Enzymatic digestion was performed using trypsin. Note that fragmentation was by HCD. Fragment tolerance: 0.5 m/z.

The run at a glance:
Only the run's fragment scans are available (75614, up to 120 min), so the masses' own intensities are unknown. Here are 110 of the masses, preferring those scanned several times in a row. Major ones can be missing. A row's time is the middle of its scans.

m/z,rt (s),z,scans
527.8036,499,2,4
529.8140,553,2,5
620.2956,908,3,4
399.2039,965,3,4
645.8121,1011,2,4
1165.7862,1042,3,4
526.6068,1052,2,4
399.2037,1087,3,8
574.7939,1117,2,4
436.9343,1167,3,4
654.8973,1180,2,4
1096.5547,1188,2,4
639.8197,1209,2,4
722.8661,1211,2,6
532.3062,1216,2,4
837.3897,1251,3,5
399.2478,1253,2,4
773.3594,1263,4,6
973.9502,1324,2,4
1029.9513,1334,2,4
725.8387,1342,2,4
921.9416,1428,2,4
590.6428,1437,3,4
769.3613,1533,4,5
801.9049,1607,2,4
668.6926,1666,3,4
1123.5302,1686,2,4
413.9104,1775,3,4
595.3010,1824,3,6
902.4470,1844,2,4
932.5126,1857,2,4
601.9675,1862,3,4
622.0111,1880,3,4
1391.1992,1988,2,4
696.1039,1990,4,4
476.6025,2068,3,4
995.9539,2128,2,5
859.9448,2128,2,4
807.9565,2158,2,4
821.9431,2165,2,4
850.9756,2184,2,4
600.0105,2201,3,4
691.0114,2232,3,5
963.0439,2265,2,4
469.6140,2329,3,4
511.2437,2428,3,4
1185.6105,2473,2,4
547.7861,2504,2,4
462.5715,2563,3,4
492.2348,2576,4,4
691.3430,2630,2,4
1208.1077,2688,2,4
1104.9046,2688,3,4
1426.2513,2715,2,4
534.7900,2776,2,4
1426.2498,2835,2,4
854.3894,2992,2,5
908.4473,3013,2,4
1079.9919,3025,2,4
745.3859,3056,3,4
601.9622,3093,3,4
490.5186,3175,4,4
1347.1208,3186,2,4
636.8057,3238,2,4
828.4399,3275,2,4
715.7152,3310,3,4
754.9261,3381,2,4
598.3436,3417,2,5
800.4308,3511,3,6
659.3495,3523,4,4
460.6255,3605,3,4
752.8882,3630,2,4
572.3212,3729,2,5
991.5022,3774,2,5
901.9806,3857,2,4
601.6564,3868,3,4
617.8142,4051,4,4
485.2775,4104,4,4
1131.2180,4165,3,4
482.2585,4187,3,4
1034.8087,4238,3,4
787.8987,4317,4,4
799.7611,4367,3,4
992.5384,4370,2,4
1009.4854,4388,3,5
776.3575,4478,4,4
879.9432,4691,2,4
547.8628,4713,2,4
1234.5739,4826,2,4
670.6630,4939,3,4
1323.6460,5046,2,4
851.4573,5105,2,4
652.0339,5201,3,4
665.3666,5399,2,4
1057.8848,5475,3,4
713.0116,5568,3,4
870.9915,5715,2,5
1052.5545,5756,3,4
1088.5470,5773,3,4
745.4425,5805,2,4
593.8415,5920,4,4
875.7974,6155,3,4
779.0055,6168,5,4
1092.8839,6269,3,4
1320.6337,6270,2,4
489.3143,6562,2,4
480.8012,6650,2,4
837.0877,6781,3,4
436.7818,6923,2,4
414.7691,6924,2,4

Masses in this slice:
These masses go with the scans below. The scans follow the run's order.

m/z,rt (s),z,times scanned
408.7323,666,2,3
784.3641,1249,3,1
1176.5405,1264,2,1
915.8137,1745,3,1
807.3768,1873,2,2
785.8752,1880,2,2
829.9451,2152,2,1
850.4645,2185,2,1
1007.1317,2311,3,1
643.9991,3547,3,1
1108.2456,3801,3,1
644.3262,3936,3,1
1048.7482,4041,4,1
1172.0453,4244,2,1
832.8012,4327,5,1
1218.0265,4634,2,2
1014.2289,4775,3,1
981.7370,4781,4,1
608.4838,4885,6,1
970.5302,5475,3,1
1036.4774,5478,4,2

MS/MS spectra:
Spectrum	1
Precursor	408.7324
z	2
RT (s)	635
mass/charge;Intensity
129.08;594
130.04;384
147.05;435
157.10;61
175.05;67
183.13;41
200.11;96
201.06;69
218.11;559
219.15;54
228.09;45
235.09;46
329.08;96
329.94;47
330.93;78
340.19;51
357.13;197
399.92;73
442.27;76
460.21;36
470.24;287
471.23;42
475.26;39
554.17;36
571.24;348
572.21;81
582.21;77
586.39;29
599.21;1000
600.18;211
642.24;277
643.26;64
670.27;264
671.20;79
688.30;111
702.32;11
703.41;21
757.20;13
Top candidate: RAELEAK
Confidence: 0.90
Assigned peaks:
- a1, 129.08
- y1, 147.05
- a2 or y2-18, 200.11
- y2, 218.11
- b2, 228.09
- a3 or y3-18, 329.08
- b3-17, 340.19
- b3, 357.13
- y4, 460.21
- b4, 470.24
- b4 isotope, 471.23
- a5 or y5-18, 571.24
- b5-17, 582.21
- b5, 599.21
- b5 isotope, 600.18
- y6-18, 642.24
- b6, 670.27
- b6 isotope, 671.20

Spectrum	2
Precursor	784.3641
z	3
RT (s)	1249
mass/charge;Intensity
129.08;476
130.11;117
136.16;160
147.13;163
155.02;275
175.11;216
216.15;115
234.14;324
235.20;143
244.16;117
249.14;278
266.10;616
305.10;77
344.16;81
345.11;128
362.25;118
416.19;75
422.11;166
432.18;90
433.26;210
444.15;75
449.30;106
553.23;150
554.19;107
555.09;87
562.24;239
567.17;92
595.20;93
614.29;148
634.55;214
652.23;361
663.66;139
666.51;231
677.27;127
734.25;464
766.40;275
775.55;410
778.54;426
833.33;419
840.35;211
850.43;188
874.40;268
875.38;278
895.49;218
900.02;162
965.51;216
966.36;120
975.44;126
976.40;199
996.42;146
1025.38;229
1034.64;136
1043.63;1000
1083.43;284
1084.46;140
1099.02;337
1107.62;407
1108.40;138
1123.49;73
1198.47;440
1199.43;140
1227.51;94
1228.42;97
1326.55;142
Top candidate: HQGVMVGMGQKDSYVGDEAQSK
Confidence: 0.99
Assigned peaks:
- y1-18, 129.08
- Imm-Y, 136.16
- y1, 147.13
- y2-18, 216.15
- y2, 234.14
- b2, 266.10
- b3-18, 305.10
- y3-18, 344.16
- y3-17, 345.11
- y3, 362.25
- y4-17, 416.19
- b4, 422.11
- y4, 433.26
- b9^2, 449.30
- b5, 553.23
- y5, 562.24
- b6, 652.23
- y12^2, 663.66
- y6, 677.27
- y7, 734.25
- prec-18^3, 778.54
- y8, 833.33
- b8, 840.35
- y16^2, 850.43
- b17^2, 895.49
- y17^2, 900.02
- y18^2, 965.51
- y9, 996.42
- b10, 1025.38
- y20^2, 1043.63
- y10, 1083.43
- y10 isotope, 1084.46
- y21^2, 1107.62
- y11, 1198.47
- y11 isotope, 1199.43
- y12, 1326.55

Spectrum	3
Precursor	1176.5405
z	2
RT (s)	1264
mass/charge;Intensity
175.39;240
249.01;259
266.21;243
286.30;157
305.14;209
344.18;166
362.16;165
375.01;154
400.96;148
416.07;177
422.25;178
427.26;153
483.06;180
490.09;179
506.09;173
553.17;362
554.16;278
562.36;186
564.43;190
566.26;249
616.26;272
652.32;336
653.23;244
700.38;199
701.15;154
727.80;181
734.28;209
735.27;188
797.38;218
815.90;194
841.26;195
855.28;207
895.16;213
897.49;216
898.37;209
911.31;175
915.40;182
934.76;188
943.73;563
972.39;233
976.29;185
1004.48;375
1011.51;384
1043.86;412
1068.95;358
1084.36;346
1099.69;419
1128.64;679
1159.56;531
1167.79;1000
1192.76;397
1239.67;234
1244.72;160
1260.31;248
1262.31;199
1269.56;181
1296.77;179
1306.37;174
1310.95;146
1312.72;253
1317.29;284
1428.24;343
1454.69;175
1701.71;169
Top candidate: HQGVMVGMGQKDSYVGDEAQSK at M+1
Confidence: 0.35
Assigned peaks:
- b2-17, 249.01
- b2, 266.21
- b3-18, 305.14
- y3-18, 344.18
- y3, 362.16
- b4, 422.25
- b5, 553.17
- y5, 562.36
- b6, 652.32
- y13^2, 727.80
- y7, 734.28
- b9, 897.49
- y20^2, 1043.86
- y13, 1454.69

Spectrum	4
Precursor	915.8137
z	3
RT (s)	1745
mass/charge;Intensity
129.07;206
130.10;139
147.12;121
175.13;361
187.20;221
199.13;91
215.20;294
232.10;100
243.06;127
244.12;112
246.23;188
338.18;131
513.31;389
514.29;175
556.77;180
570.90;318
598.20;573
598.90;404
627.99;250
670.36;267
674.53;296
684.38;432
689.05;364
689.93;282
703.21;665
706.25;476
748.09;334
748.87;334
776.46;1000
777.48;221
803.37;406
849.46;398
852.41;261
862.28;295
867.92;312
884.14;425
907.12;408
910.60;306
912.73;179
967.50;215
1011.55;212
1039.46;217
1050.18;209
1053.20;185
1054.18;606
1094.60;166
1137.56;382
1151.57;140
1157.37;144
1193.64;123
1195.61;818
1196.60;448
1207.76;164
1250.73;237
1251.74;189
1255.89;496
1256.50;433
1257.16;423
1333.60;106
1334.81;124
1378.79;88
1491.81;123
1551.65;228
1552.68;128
Top candidate: VRNNEFNHENLQLGINEAHALGKK
Confidence: 0.90
Assigned peaks:
- y1-18 or b2^2, 129.07
- y1, 147.12
- b4^2, 243.06
- b9^2, 570.90
- b10^2, 627.99
- b11^2, 684.38
- y15^2, 803.37
- y16^2, 867.92
- y9, 967.50
- b8 or b17^2, 1011.55
- y11, 1137.56
- b21^2, 1207.76
- y12, 1250.73
- y12 isotope, 1251.74
- y13, 1378.79
- y14, 1491.81

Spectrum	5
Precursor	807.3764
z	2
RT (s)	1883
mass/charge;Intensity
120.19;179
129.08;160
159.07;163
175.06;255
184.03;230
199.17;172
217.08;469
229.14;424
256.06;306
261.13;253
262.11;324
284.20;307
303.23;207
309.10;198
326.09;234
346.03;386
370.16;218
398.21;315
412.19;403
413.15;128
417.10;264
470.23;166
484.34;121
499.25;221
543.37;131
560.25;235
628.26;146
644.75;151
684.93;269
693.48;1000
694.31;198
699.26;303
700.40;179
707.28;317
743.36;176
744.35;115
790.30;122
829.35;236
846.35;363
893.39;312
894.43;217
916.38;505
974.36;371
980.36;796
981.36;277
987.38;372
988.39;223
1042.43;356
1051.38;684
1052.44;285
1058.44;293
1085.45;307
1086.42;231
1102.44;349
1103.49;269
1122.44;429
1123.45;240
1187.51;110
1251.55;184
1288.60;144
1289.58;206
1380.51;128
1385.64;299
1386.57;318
Top candidate: [Carbamyl]-ANPWQQFAETHNK
Confidence: 0.70
Assigned peaks:
- y1-18, 129.08
- Imm-W, 159.07
- b2, 229.14
- y2, 261.13
- b3-17, 309.10
- b3, 326.09
- y3, 398.21
- y4, 499.25
- y5, 628.26
- y10^2, 644.75
- y11^2, 693.48
- y6, 699.26
- y6 isotope, 700.40
- y7-17, 829.35
- y7, 846.35
- y8, 974.36
- y9-17, 1085.45
- y9-17 isotope, 1086.42
- y9, 1102.44
- y9 isotope, 1103.49
- y10, 1288.60
- y11, 1385.64
- y11 isotope, 1386.57

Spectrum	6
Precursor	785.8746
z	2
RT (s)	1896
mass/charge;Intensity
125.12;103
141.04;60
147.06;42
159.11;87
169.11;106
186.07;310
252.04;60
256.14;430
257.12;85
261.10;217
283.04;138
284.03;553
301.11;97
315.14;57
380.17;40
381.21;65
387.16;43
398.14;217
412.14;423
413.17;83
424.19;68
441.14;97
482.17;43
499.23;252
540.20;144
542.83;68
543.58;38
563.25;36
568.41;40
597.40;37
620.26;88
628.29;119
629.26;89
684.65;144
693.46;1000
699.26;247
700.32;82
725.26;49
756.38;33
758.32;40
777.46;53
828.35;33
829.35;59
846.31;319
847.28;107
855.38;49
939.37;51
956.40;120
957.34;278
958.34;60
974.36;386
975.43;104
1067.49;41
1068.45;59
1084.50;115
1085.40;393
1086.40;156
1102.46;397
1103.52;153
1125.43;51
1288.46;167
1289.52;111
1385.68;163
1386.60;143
Top candidate: ANPWQQFAETHNK
Confidence: 0.99
Assigned peaks:
- y1, 147.06
- Imm-W, 159.11
- b2-17, 169.11
- b2, 186.07
- y2, 261.10
- b3, 283.04
- y3-18, 380.17
- y3-17, 381.21
- y3, 398.14
- y7^2, 424.19
- a4, 441.14
- y4-17, 482.17
- y4, 499.23
- y9-18^2, 542.83
- b5, 597.40
- y5, 628.29
- y11^2, 693.46
- y6, 699.26
- y6 isotope, 700.32
- b6, 725.26
- y7-18, 828.35
- y7-17, 829.35
- y7, 846.31
- y7 isotope, 847.28
- b7-17, 855.38
- y8-18, 956.40
- y8-17, 957.34
- y8-17 isotope, 958.34
- y8, 974.36
- y8 isotope, 975.43
- y9-18, 1084.50
- y9-17, 1085.40
- y9-17 isotope, 1086.40
- y9, 1102.46
- y9 isotope, 1103.52
- y10, 1288.46
- y10 isotope, 1289.52
- y11, 1385.68
- y11 isotope, 1386.60

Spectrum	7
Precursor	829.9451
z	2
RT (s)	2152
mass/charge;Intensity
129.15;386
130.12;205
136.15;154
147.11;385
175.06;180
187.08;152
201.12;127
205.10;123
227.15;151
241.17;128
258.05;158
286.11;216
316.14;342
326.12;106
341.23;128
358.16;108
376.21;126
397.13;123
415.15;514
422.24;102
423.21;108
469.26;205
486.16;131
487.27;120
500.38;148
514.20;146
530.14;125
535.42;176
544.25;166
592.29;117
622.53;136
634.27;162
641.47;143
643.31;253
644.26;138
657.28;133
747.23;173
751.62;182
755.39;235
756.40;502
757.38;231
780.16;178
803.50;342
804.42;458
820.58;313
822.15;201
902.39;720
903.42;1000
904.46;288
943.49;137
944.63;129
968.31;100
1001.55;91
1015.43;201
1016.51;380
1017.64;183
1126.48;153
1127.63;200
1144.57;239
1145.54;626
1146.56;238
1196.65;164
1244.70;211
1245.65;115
Top candidate: VGEEVEIVGIKETQ[Deamidated]K
Confidence: 0.25
Assigned peaks:
- a2, 129.15
- y1, 147.11
- a3 or y2-18, 258.05
- b3, 286.11
- b4-18, 397.13
- b4, 415.15
- a5, 486.16
- b5, 514.20
- y5, 634.27
- b6, 643.31
- b6 isotope, 644.26
- b7, 756.40
- b7 isotope, 757.38
- y7, 804.42
- prec-18^2, 820.58
- y8, 903.42
- y8 isotope, 904.46
- y9, 1016.51
- y9 isotope, 1017.64
- y10-18, 1127.63
- y10, 1145.54
- y10 isotope, 1146.56
- y11, 1244.70
- y11 isotope, 1245.65

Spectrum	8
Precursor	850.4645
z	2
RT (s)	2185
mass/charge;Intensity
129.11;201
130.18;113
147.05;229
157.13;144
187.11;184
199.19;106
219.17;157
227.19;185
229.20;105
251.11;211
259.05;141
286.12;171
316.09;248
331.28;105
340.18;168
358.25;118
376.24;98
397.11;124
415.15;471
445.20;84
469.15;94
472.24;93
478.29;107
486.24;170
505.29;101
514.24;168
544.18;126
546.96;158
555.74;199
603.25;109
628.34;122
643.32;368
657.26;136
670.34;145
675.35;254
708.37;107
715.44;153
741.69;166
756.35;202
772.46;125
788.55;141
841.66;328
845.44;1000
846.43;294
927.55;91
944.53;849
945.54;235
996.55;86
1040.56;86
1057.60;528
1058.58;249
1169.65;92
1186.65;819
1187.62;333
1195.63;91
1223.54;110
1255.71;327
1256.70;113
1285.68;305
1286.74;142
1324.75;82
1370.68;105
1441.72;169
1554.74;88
Top candidate: VGEEVEIVGIK[Acetyl]ETQK
Confidence: 0.90
Assigned peaks:
- a2 or y1-18, 129.11
- y1, 147.05
- b2, 157.13
- b3, 286.12
- y3-18, 358.25
- y3, 376.24
- b4-18, 397.11
- b4, 415.15
- a5, 486.24
- y4, 505.29
- b5, 514.24
- b6, 643.32
- y5-18, 657.26
- y5, 675.35
- b7, 756.35
- y13^2, 772.46
- y6, 788.55
- prec-18^2, 841.66
- y7, 845.44
- y7 isotope, 846.43
- y8, 944.53
- y8 isotope, 945.54
- y9-17, 1040.56
- y9, 1057.60
- y9 isotope, 1058.58
- y10-17, 1169.65
- y10, 1186.65
- y10 isotope, 1187.62
- b11, 1195.63
- y11, 1285.68
- y11 isotope, 1286.74
- b12, 1324.75

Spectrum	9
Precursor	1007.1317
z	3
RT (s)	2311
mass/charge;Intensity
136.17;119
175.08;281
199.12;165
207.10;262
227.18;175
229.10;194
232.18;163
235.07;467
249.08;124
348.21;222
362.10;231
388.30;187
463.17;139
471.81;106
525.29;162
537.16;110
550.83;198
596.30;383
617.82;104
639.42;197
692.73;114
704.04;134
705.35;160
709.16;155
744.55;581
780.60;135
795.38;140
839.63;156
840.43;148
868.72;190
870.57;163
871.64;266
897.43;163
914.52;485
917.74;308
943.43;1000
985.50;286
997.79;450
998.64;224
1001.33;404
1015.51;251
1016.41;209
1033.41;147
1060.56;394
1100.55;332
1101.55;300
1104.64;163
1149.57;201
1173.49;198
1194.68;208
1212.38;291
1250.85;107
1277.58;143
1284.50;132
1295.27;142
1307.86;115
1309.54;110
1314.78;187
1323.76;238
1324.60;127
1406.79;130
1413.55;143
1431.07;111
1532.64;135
Top candidate: LLFQEAHNGPAVEAQEEEEEQDHGVGR at M+1
Confidence: 0.90
Assigned peaks:
- y1, 175.08
- a2, 199.12
- b2, 227.18
- y2, 232.18
- y4, 388.30
- y5, 525.29
- b12^2, 639.42
- b13^2, 704.04
- y15^2, 871.64
- y8, 897.43
- y19^2, 1033.41
- y22^2, 1194.68
- b12, 1277.58
- y11, 1284.50
- b13, 1406.79
- y12, 1413.55

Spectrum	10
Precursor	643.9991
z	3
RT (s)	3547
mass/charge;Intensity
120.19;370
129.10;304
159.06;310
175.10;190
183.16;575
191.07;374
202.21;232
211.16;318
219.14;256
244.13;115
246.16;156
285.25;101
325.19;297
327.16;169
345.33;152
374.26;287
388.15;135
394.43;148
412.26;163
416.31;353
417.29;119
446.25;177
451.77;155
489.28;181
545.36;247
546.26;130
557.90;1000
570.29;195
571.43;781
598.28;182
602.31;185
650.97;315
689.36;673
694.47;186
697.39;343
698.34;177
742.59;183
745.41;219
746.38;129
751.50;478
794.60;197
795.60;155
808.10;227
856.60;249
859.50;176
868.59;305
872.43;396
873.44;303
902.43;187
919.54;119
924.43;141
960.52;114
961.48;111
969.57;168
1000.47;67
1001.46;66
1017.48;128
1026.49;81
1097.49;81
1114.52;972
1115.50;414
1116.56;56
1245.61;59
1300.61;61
Top candidate: FAPLNSWPDNVSLDKAR
Confidence: 0.99
Assigned peaks:
- Imm-F, 120.19
- Imm-W, 159.06
- y1, 175.10
- a2, 191.07
- b2, 219.14
- y2, 246.16
- y6^2, 345.33
- y3, 374.26
- y8^2, 451.77
- y4, 489.28
- y10^2, 557.90
- y15^3 or b10^2, 571.43
- y5, 602.31
- y11^2, 650.97
- y6, 689.36
- y12^2, 694.47
- y13-18^2, 742.59
- y13^2, 751.50
- y14^2, 808.10
- y15^2, 856.60
- y8, 902.43
- y9, 1017.48
- y10, 1114.52
- y10 isotope, 1115.50
- y11, 1300.61

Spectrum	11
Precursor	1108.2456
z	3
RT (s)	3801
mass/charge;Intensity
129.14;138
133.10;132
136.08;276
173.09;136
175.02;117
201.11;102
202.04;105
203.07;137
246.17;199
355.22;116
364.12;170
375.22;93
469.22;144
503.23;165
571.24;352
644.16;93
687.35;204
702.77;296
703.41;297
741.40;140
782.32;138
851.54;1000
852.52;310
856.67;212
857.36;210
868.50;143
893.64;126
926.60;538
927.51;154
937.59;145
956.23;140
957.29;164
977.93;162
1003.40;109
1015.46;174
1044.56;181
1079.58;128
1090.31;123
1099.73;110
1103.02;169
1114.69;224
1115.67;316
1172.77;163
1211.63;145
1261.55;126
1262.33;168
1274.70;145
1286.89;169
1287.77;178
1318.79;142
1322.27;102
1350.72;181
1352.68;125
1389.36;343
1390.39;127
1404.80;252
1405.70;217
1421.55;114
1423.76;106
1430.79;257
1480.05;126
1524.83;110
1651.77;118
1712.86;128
Top candidate: SLYVDTAPMRGQIQDIEPEQIHLAIKEAR at M+1
Confidence: 0.80
Assigned peaks:
- Imm-Y, 136.08
- a2, 173.09
- y1, 175.02
- b2, 201.11
- y2, 246.17
- b3, 364.12
- y3, 375.22
- y8^2, 469.22
- y4, 503.23
- y6, 687.35
- y20^3 or y7-18, 782.32
- y8, 937.59
- y20^2, 1172.77
- b22^2, 1261.55
- y22^2, 1286.89
- y23^2, 1322.27
- y12, 1404.80
- y12 isotope, 1405.70
- y26^2, 1480.05

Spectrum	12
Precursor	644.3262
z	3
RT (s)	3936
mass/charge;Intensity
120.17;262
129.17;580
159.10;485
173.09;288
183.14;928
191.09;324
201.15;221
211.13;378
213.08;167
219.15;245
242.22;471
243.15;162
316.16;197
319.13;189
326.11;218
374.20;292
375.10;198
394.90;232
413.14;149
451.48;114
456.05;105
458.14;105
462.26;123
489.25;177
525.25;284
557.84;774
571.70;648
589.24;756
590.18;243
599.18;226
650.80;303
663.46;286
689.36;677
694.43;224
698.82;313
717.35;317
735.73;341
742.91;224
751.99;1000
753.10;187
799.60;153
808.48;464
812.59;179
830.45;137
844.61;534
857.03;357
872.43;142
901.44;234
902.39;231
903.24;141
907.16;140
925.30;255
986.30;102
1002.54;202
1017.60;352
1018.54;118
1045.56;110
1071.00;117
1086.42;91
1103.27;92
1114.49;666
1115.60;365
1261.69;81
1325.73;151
Relative to scan 10, the neutral mass is about 0.98 Da heavier. Shared peaks include scan 10's y9, y10, y10^2, y11^2, y12^2, y13^2, y14^2 and y15^2.
Top candidate: FAPLN[Deamidated]SWPDNVSLDKAR
Confidence: 0.90
Assigned peaks:
- Imm-F, 120.17
- Imm-W, 159.10
- a2, 191.09
- b2-18, 201.15
- b2, 219.15
- b3, 316.16
- y3, 374.20
- y7^2, 394.90
- b8^2, 458.14
- y4, 489.25
- y10^2, 557.84
- y15^3, 571.70
- y11^2, 650.80
- y6, 689.36
- y12^2, 694.43
- y13-18^2, 742.91
- y13^2, 751.99
- y14^2, 808.48
- y15^2, 857.03
- y9, 1017.60
- y9 isotope, 1018.54
- y10, 1114.49
- y10 isotope, 1115.60

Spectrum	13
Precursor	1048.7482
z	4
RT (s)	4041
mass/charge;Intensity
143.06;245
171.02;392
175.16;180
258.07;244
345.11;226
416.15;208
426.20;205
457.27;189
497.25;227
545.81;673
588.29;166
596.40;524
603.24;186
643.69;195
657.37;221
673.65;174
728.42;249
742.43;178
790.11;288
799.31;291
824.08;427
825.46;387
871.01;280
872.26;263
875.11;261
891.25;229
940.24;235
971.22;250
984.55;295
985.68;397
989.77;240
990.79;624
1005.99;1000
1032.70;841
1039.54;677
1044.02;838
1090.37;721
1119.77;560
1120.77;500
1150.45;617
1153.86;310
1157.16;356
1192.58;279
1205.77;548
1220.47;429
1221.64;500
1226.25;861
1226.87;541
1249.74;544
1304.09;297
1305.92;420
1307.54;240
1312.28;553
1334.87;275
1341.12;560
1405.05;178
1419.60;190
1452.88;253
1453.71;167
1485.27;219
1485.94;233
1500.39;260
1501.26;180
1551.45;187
Top candidate: VASGEAGGITQHIGAYHVETDNGM[Oxidation]ITFLDTPGHAAFTSM[Oxidation]R
Confidence: 0.90
Assigned peaks:
- a2, 143.06
- b2, 171.02
- y1, 175.16
- b3, 258.07
- a5, 416.15
- b5-18, 426.20
- b6-18 or y9^2, 497.25
- y11^2, 596.40
- y5, 657.37
- y6, 728.42
- b9, 742.43
- y7, 799.31
- b17^2, 825.46
- b18^2, 875.11
- b11, 971.22
- b20^2, 989.77
- y10, 1090.37
- b13, 1221.64
- y34^3, 1226.87
- y37^3, 1312.28
- y13, 1419.60
- y27^2, 1485.94

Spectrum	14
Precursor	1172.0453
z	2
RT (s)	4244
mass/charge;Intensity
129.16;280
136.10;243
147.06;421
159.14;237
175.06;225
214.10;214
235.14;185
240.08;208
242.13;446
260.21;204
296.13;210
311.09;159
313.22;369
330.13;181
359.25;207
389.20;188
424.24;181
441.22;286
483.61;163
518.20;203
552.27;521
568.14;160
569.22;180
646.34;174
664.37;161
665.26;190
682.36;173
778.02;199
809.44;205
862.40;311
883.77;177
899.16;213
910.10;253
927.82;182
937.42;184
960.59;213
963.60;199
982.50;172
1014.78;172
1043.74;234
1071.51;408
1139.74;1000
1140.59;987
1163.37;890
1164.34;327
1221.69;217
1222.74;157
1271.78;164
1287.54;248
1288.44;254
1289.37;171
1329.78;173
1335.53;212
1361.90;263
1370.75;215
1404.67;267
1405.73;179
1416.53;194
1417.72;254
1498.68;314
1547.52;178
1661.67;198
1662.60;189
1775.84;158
Top candidate: ETPPRFAQHGTFEYEYSQR
Confidence: 0.90
Assigned peaks:
- Imm-Y, 136.10
- y1, 175.06
- y5-18, 664.37
- y5-17, 665.26
- y5, 682.36
- prec-18^2, 1163.37
- y11, 1416.53
- b13, 1498.68
- b14, 1661.67
- b14 isotope, 1662.60

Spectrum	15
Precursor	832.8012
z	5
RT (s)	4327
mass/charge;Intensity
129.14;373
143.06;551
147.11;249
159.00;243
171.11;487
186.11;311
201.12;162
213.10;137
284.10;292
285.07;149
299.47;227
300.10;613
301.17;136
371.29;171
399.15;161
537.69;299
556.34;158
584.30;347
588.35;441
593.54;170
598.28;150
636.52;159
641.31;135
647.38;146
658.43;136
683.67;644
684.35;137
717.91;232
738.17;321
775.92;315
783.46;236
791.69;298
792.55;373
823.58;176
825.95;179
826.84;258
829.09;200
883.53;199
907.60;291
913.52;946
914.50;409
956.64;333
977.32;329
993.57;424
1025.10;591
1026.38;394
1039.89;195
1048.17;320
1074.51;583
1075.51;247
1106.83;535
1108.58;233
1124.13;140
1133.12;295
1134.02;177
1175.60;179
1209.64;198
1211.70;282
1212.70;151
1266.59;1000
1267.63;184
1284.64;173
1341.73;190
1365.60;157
Top candidate: VASGEAGGITQHIGAYHVETDNGMITFLDTPGHAAFTSMR
Confidence: 0.90
Assigned peaks:
- a2, 143.06
- b2, 171.11
- y10^2, 537.69
- y11^2, 588.35
- y5, 641.31
- y14^2, 775.92
- y7, 783.46
- y9, 977.32
- y10, 1074.51
- y10 isotope, 1075.51
- y30^3, 1106.83
- b12, 1108.58
- b23-18^2, 1124.13
- b23^2 or y21-18^2, 1133.12
- y11, 1175.60

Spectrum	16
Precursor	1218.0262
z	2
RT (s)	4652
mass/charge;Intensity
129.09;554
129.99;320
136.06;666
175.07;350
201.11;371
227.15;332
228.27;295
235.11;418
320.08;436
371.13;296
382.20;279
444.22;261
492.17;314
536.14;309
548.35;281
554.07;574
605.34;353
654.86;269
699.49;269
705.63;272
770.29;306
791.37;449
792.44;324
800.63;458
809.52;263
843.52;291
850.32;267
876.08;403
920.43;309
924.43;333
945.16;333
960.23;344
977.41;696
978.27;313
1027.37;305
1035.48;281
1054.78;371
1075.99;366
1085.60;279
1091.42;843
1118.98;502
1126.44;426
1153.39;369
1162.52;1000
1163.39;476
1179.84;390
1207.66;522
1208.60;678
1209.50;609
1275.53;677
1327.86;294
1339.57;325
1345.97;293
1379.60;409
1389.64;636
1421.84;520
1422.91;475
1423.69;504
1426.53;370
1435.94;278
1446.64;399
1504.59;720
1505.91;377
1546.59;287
Top candidate: YAM[Oxidation]GDYTLDNLANGEWREATE
Confidence: 0.99
Assigned peaks:
- b2, 235.11
- y3, 320.08
- b3, 382.20
- b5-18, 536.14
- b5, 554.07
- y5, 605.34
- y6, 791.37
- y14^2, 809.52
- y7, 920.43
- y8, 977.41
- y8 isotope, 978.27
- y18^2, 1027.37
- y9, 1091.42
- y10, 1162.52
- y10 isotope, 1163.39
- y11, 1275.53
- y12, 1389.64
- y13, 1504.59

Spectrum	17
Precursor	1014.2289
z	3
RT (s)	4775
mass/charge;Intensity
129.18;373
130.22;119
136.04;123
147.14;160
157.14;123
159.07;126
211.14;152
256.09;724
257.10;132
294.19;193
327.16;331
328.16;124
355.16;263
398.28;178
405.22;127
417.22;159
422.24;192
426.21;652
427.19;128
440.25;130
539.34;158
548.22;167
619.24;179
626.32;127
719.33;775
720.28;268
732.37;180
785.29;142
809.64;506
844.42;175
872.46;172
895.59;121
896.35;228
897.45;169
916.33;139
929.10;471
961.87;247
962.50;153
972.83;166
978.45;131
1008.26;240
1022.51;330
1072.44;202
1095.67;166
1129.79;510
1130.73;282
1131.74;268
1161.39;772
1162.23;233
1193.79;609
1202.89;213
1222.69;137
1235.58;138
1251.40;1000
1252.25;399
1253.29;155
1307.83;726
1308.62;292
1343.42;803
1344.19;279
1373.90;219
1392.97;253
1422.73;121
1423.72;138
Top candidate: unidentified

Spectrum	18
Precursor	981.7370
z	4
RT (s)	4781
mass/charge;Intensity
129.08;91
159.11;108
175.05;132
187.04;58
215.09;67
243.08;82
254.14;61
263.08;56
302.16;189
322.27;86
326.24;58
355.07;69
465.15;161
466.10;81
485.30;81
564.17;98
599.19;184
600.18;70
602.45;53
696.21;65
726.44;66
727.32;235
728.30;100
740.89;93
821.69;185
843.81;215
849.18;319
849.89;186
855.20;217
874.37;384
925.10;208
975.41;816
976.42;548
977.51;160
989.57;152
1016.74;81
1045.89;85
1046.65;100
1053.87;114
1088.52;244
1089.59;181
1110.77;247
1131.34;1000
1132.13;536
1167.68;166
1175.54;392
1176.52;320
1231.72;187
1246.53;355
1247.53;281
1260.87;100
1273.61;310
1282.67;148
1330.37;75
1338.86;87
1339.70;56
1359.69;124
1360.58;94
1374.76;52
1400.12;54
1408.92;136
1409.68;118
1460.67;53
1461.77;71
Top candidate: WSDGLHQAVEAKEGVQIQNENQTLASITFQNYFR at M+2
Confidence: 0.85
Alternatives: WSDGLHQAVEAKEGVEIQNENQTLASITFQNYFR at M+1 0.05
Assigned peaks (top candidate):
- Imm-W, 159.11
- y1, 175.05
- y3^2, 243.08
- y2, 322.27
- y3, 485.30
- y4, 599.19
- y4 isotope, 600.18
- b6, 696.21
- b13^2, 726.44
- y5, 727.32
- y5 isotope, 728.30
- b20^3, 740.89
- b22^3, 821.69
- b23^3, 855.20
- y6, 874.37
- b17^2, 925.10
- y7, 975.41
- y7 isotope, 976.42
- b19^2, 1045.89
- y8, 1088.52
- y8 isotope, 1089.59
- b20^2, 1110.77
- b21^2, 1167.68
- y9, 1175.54
- y9 isotope, 1176.52
- b22^2, 1231.72
- y10, 1246.53
- y10 isotope, 1247.53
- b24^2, 1338.86
- y11, 1359.69
- y11 isotope, 1360.58
- y24^2, 1400.12
- y12, 1460.67

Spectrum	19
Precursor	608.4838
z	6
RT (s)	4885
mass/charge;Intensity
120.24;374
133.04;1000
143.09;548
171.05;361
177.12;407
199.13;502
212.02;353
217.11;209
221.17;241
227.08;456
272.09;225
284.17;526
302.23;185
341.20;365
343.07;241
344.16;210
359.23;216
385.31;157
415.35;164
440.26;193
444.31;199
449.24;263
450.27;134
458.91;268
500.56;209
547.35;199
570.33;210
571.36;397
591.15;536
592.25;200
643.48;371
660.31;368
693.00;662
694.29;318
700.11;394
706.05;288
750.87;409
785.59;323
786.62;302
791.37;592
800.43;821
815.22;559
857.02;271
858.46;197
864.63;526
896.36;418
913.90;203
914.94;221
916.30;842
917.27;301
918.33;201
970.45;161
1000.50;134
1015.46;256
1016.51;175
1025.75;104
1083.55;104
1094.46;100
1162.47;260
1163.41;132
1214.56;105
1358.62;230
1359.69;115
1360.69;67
Top candidate: STIFPNMIGLTIAVHN[Deamidated]GRQHVPVFVTDEMVGHK
Confidence: 0.60
Alternatives: STIFPNMIGLTIAVHNGR[Deamidated]QHVPVFVTDEMVGHK 0.20; STIFPNMIGLTIAVHNGRQ[Deamidated]HVPVFVTDEMVGHK 0.05
Assigned peaks (top candidate):
- Imm-F, 120.24
- b2-18 or y3^2, 171.05
- y2, 284.17
- b3, 302.23
- y3, 341.20
- y4, 440.26
- b4, 449.24
- y8^2, 458.91
- y5, 571.36
- b6, 660.31
- b7, 791.37
- y7, 815.22
- y23^3, 858.46
- y25^3, 914.94
- y8, 916.30
- y8 isotope, 917.27
- y9, 1015.46
- y9 isotope, 1016.51
- y19^2, 1094.46
- y10, 1162.47
- y10 isotope, 1163.41
- y12, 1358.62

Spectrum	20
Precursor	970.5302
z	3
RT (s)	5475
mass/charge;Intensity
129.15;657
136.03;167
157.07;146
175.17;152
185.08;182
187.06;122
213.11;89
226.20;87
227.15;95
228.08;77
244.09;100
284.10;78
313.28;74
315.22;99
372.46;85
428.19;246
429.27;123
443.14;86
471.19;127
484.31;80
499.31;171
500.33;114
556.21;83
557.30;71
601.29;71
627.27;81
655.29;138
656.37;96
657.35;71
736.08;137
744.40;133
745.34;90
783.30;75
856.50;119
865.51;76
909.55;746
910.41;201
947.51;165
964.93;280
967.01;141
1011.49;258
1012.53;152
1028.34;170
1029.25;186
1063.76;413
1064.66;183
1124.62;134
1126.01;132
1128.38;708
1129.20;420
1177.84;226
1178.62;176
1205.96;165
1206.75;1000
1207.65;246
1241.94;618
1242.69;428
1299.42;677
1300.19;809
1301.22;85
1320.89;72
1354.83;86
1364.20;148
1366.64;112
Top candidate: ALKDAGVEADEVLEVVMVGGSTRVPLVR
Confidence: 0.90
Assigned peaks:
- y1, 175.17
- b2, 185.08
- b3, 313.28
- b4, 428.19
- a5, 471.19
- y4, 484.31
- b5, 499.31
- b6, 556.21
- b7, 655.29
- y16^2, 856.50
- y26^3 or y8-18, 909.55
- y19^2, 1028.34
- y20^2, 1063.76
- y21^2, 1128.38
- y22^2, 1177.84
- y23^2, 1205.96
- y24^2, 1241.94
- y25^2, 1299.42

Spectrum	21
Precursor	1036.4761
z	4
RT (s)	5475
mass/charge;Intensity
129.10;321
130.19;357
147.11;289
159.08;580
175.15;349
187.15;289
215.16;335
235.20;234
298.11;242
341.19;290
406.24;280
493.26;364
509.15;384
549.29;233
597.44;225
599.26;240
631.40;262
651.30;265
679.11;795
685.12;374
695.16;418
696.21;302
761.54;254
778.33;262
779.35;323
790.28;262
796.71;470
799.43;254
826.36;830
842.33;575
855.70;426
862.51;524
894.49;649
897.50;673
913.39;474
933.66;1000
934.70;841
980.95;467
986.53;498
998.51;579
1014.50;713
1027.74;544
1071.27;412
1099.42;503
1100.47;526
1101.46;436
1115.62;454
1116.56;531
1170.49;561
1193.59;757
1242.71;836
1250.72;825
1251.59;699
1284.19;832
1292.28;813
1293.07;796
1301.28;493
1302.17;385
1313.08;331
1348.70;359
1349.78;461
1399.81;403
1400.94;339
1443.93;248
Top candidate: IGEVHDGAATMDWM[Oxidation]EQEQERGITITSAATTAFWSGMAK
Confidence: 0.55
Alternatives: IGEVHDGAATM[Oxidation]DWMEQEQERGITITSAATTAFWSGMAK 0.30
Assigned peaks (top candidate):
- y1-18, 129.10
- y1, 147.11
- Imm-W, 159.08
- y4, 406.24
- y5, 493.26
- b12^2, 599.26
- b6, 651.30
- y6, 679.11
- b8, 779.35
- y7, 826.36
- b16^2, 894.49
- y8, 897.50
- y9, 998.51
- y10, 1099.42
- y11, 1170.49
- y23^2, 1242.71
- b22^2, 1250.72
- b23^2, 1301.28

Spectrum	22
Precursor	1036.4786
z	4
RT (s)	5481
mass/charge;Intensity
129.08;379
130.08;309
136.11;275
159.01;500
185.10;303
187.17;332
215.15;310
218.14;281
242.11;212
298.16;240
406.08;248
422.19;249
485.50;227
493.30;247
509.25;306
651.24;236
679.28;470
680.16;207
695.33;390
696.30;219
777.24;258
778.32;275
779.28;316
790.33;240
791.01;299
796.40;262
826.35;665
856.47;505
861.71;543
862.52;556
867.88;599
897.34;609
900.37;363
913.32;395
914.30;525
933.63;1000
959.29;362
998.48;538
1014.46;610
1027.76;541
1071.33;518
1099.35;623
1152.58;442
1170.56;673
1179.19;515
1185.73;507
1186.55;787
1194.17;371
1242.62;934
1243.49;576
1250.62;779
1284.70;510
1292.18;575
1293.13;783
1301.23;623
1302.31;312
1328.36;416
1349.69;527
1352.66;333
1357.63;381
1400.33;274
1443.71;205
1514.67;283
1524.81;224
Top candidate: IGEVHDGAATM[Oxidation]DWMEQEQERGITITSAATTAFWSGMAK
Confidence: 0.55
Alternatives: IGEVHDGAATMDWM[Oxidation]EQEQERGITITSAATTAFWSGMAK 0.40
Assigned peaks (top candidate):
- y1-18, 129.08
- Imm-W, 159.01
- y2, 218.14
- y4, 406.08
- y5, 493.30
- b6, 651.24
- y6, 679.28
- y6 isotope, 680.16
- b8, 779.28
- b21^3, 796.40
- y7, 826.35
- b23^3, 867.88
- y8, 897.34
- y9, 998.48
- y10, 1099.35
- y11, 1170.56
- b21^2, 1194.17
- y23^2, 1242.62
- b22^2, 1250.62
- b23^2, 1301.23
- b24^2, 1357.63
- y15-18, 1524.81

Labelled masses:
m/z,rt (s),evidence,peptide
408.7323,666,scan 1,RAELEAK
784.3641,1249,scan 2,HQGVMVGMGQKDSYVGDEAQSK
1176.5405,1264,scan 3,HQGVMVGMGQKDSYVGDEAQSK at M+1 (only a guess)
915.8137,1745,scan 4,VRNNEFNHENLQLGINEAHALGKK
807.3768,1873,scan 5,[Carbamyl]-ANPWQQFAETHNK (uncertain)
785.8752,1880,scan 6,ANPWQQFAETHNK
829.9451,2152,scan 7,VGEEVEIVGIKETQ[Deamidated]K (only a guess)
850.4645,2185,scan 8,VGEEVEIVGIK[Acetyl]ETQK
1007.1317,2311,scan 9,LLFQEAHNGPAVEAQEEEEEQDHGVGR at M+1
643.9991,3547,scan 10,FAPLNSWPDNVSLDKAR
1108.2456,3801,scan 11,SLYVDTAPMRGQIQDIEPEQIHLAIKEAR at M+1 (uncertain)
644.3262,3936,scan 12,FAPLN[Deamidated]SWPDNVSLDKAR
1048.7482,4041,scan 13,VASGEAGGITQHIGAYHVETDNGM[Oxidation]ITFLDTPGHAAFTSM[Oxidation]R
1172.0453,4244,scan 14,ETPPRFAQHGTFEYEYSQR
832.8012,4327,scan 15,VASGEAGGITQHIGAYHVETDNGMITFLDTPGHAAFTSMR
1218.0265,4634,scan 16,YAM[Oxidation]GDYTLDNLANGEWREATE
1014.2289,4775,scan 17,not assigned
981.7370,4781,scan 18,WSDGLHQAVEAKEGVQIQNENQTLASITFQNYFR at M+2
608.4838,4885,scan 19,STIFPNMIGLTIAVHN[Deamidated]GRQHVPVFVTDEMVGHK (site uncertain)
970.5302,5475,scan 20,ALKDAGVEADEVLEVVMVGGSTRVPLVR
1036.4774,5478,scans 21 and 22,IGEVHDGAATM[Oxidation]DWMEQEQERGITITSAATTAFWSGMAK (site uncertain)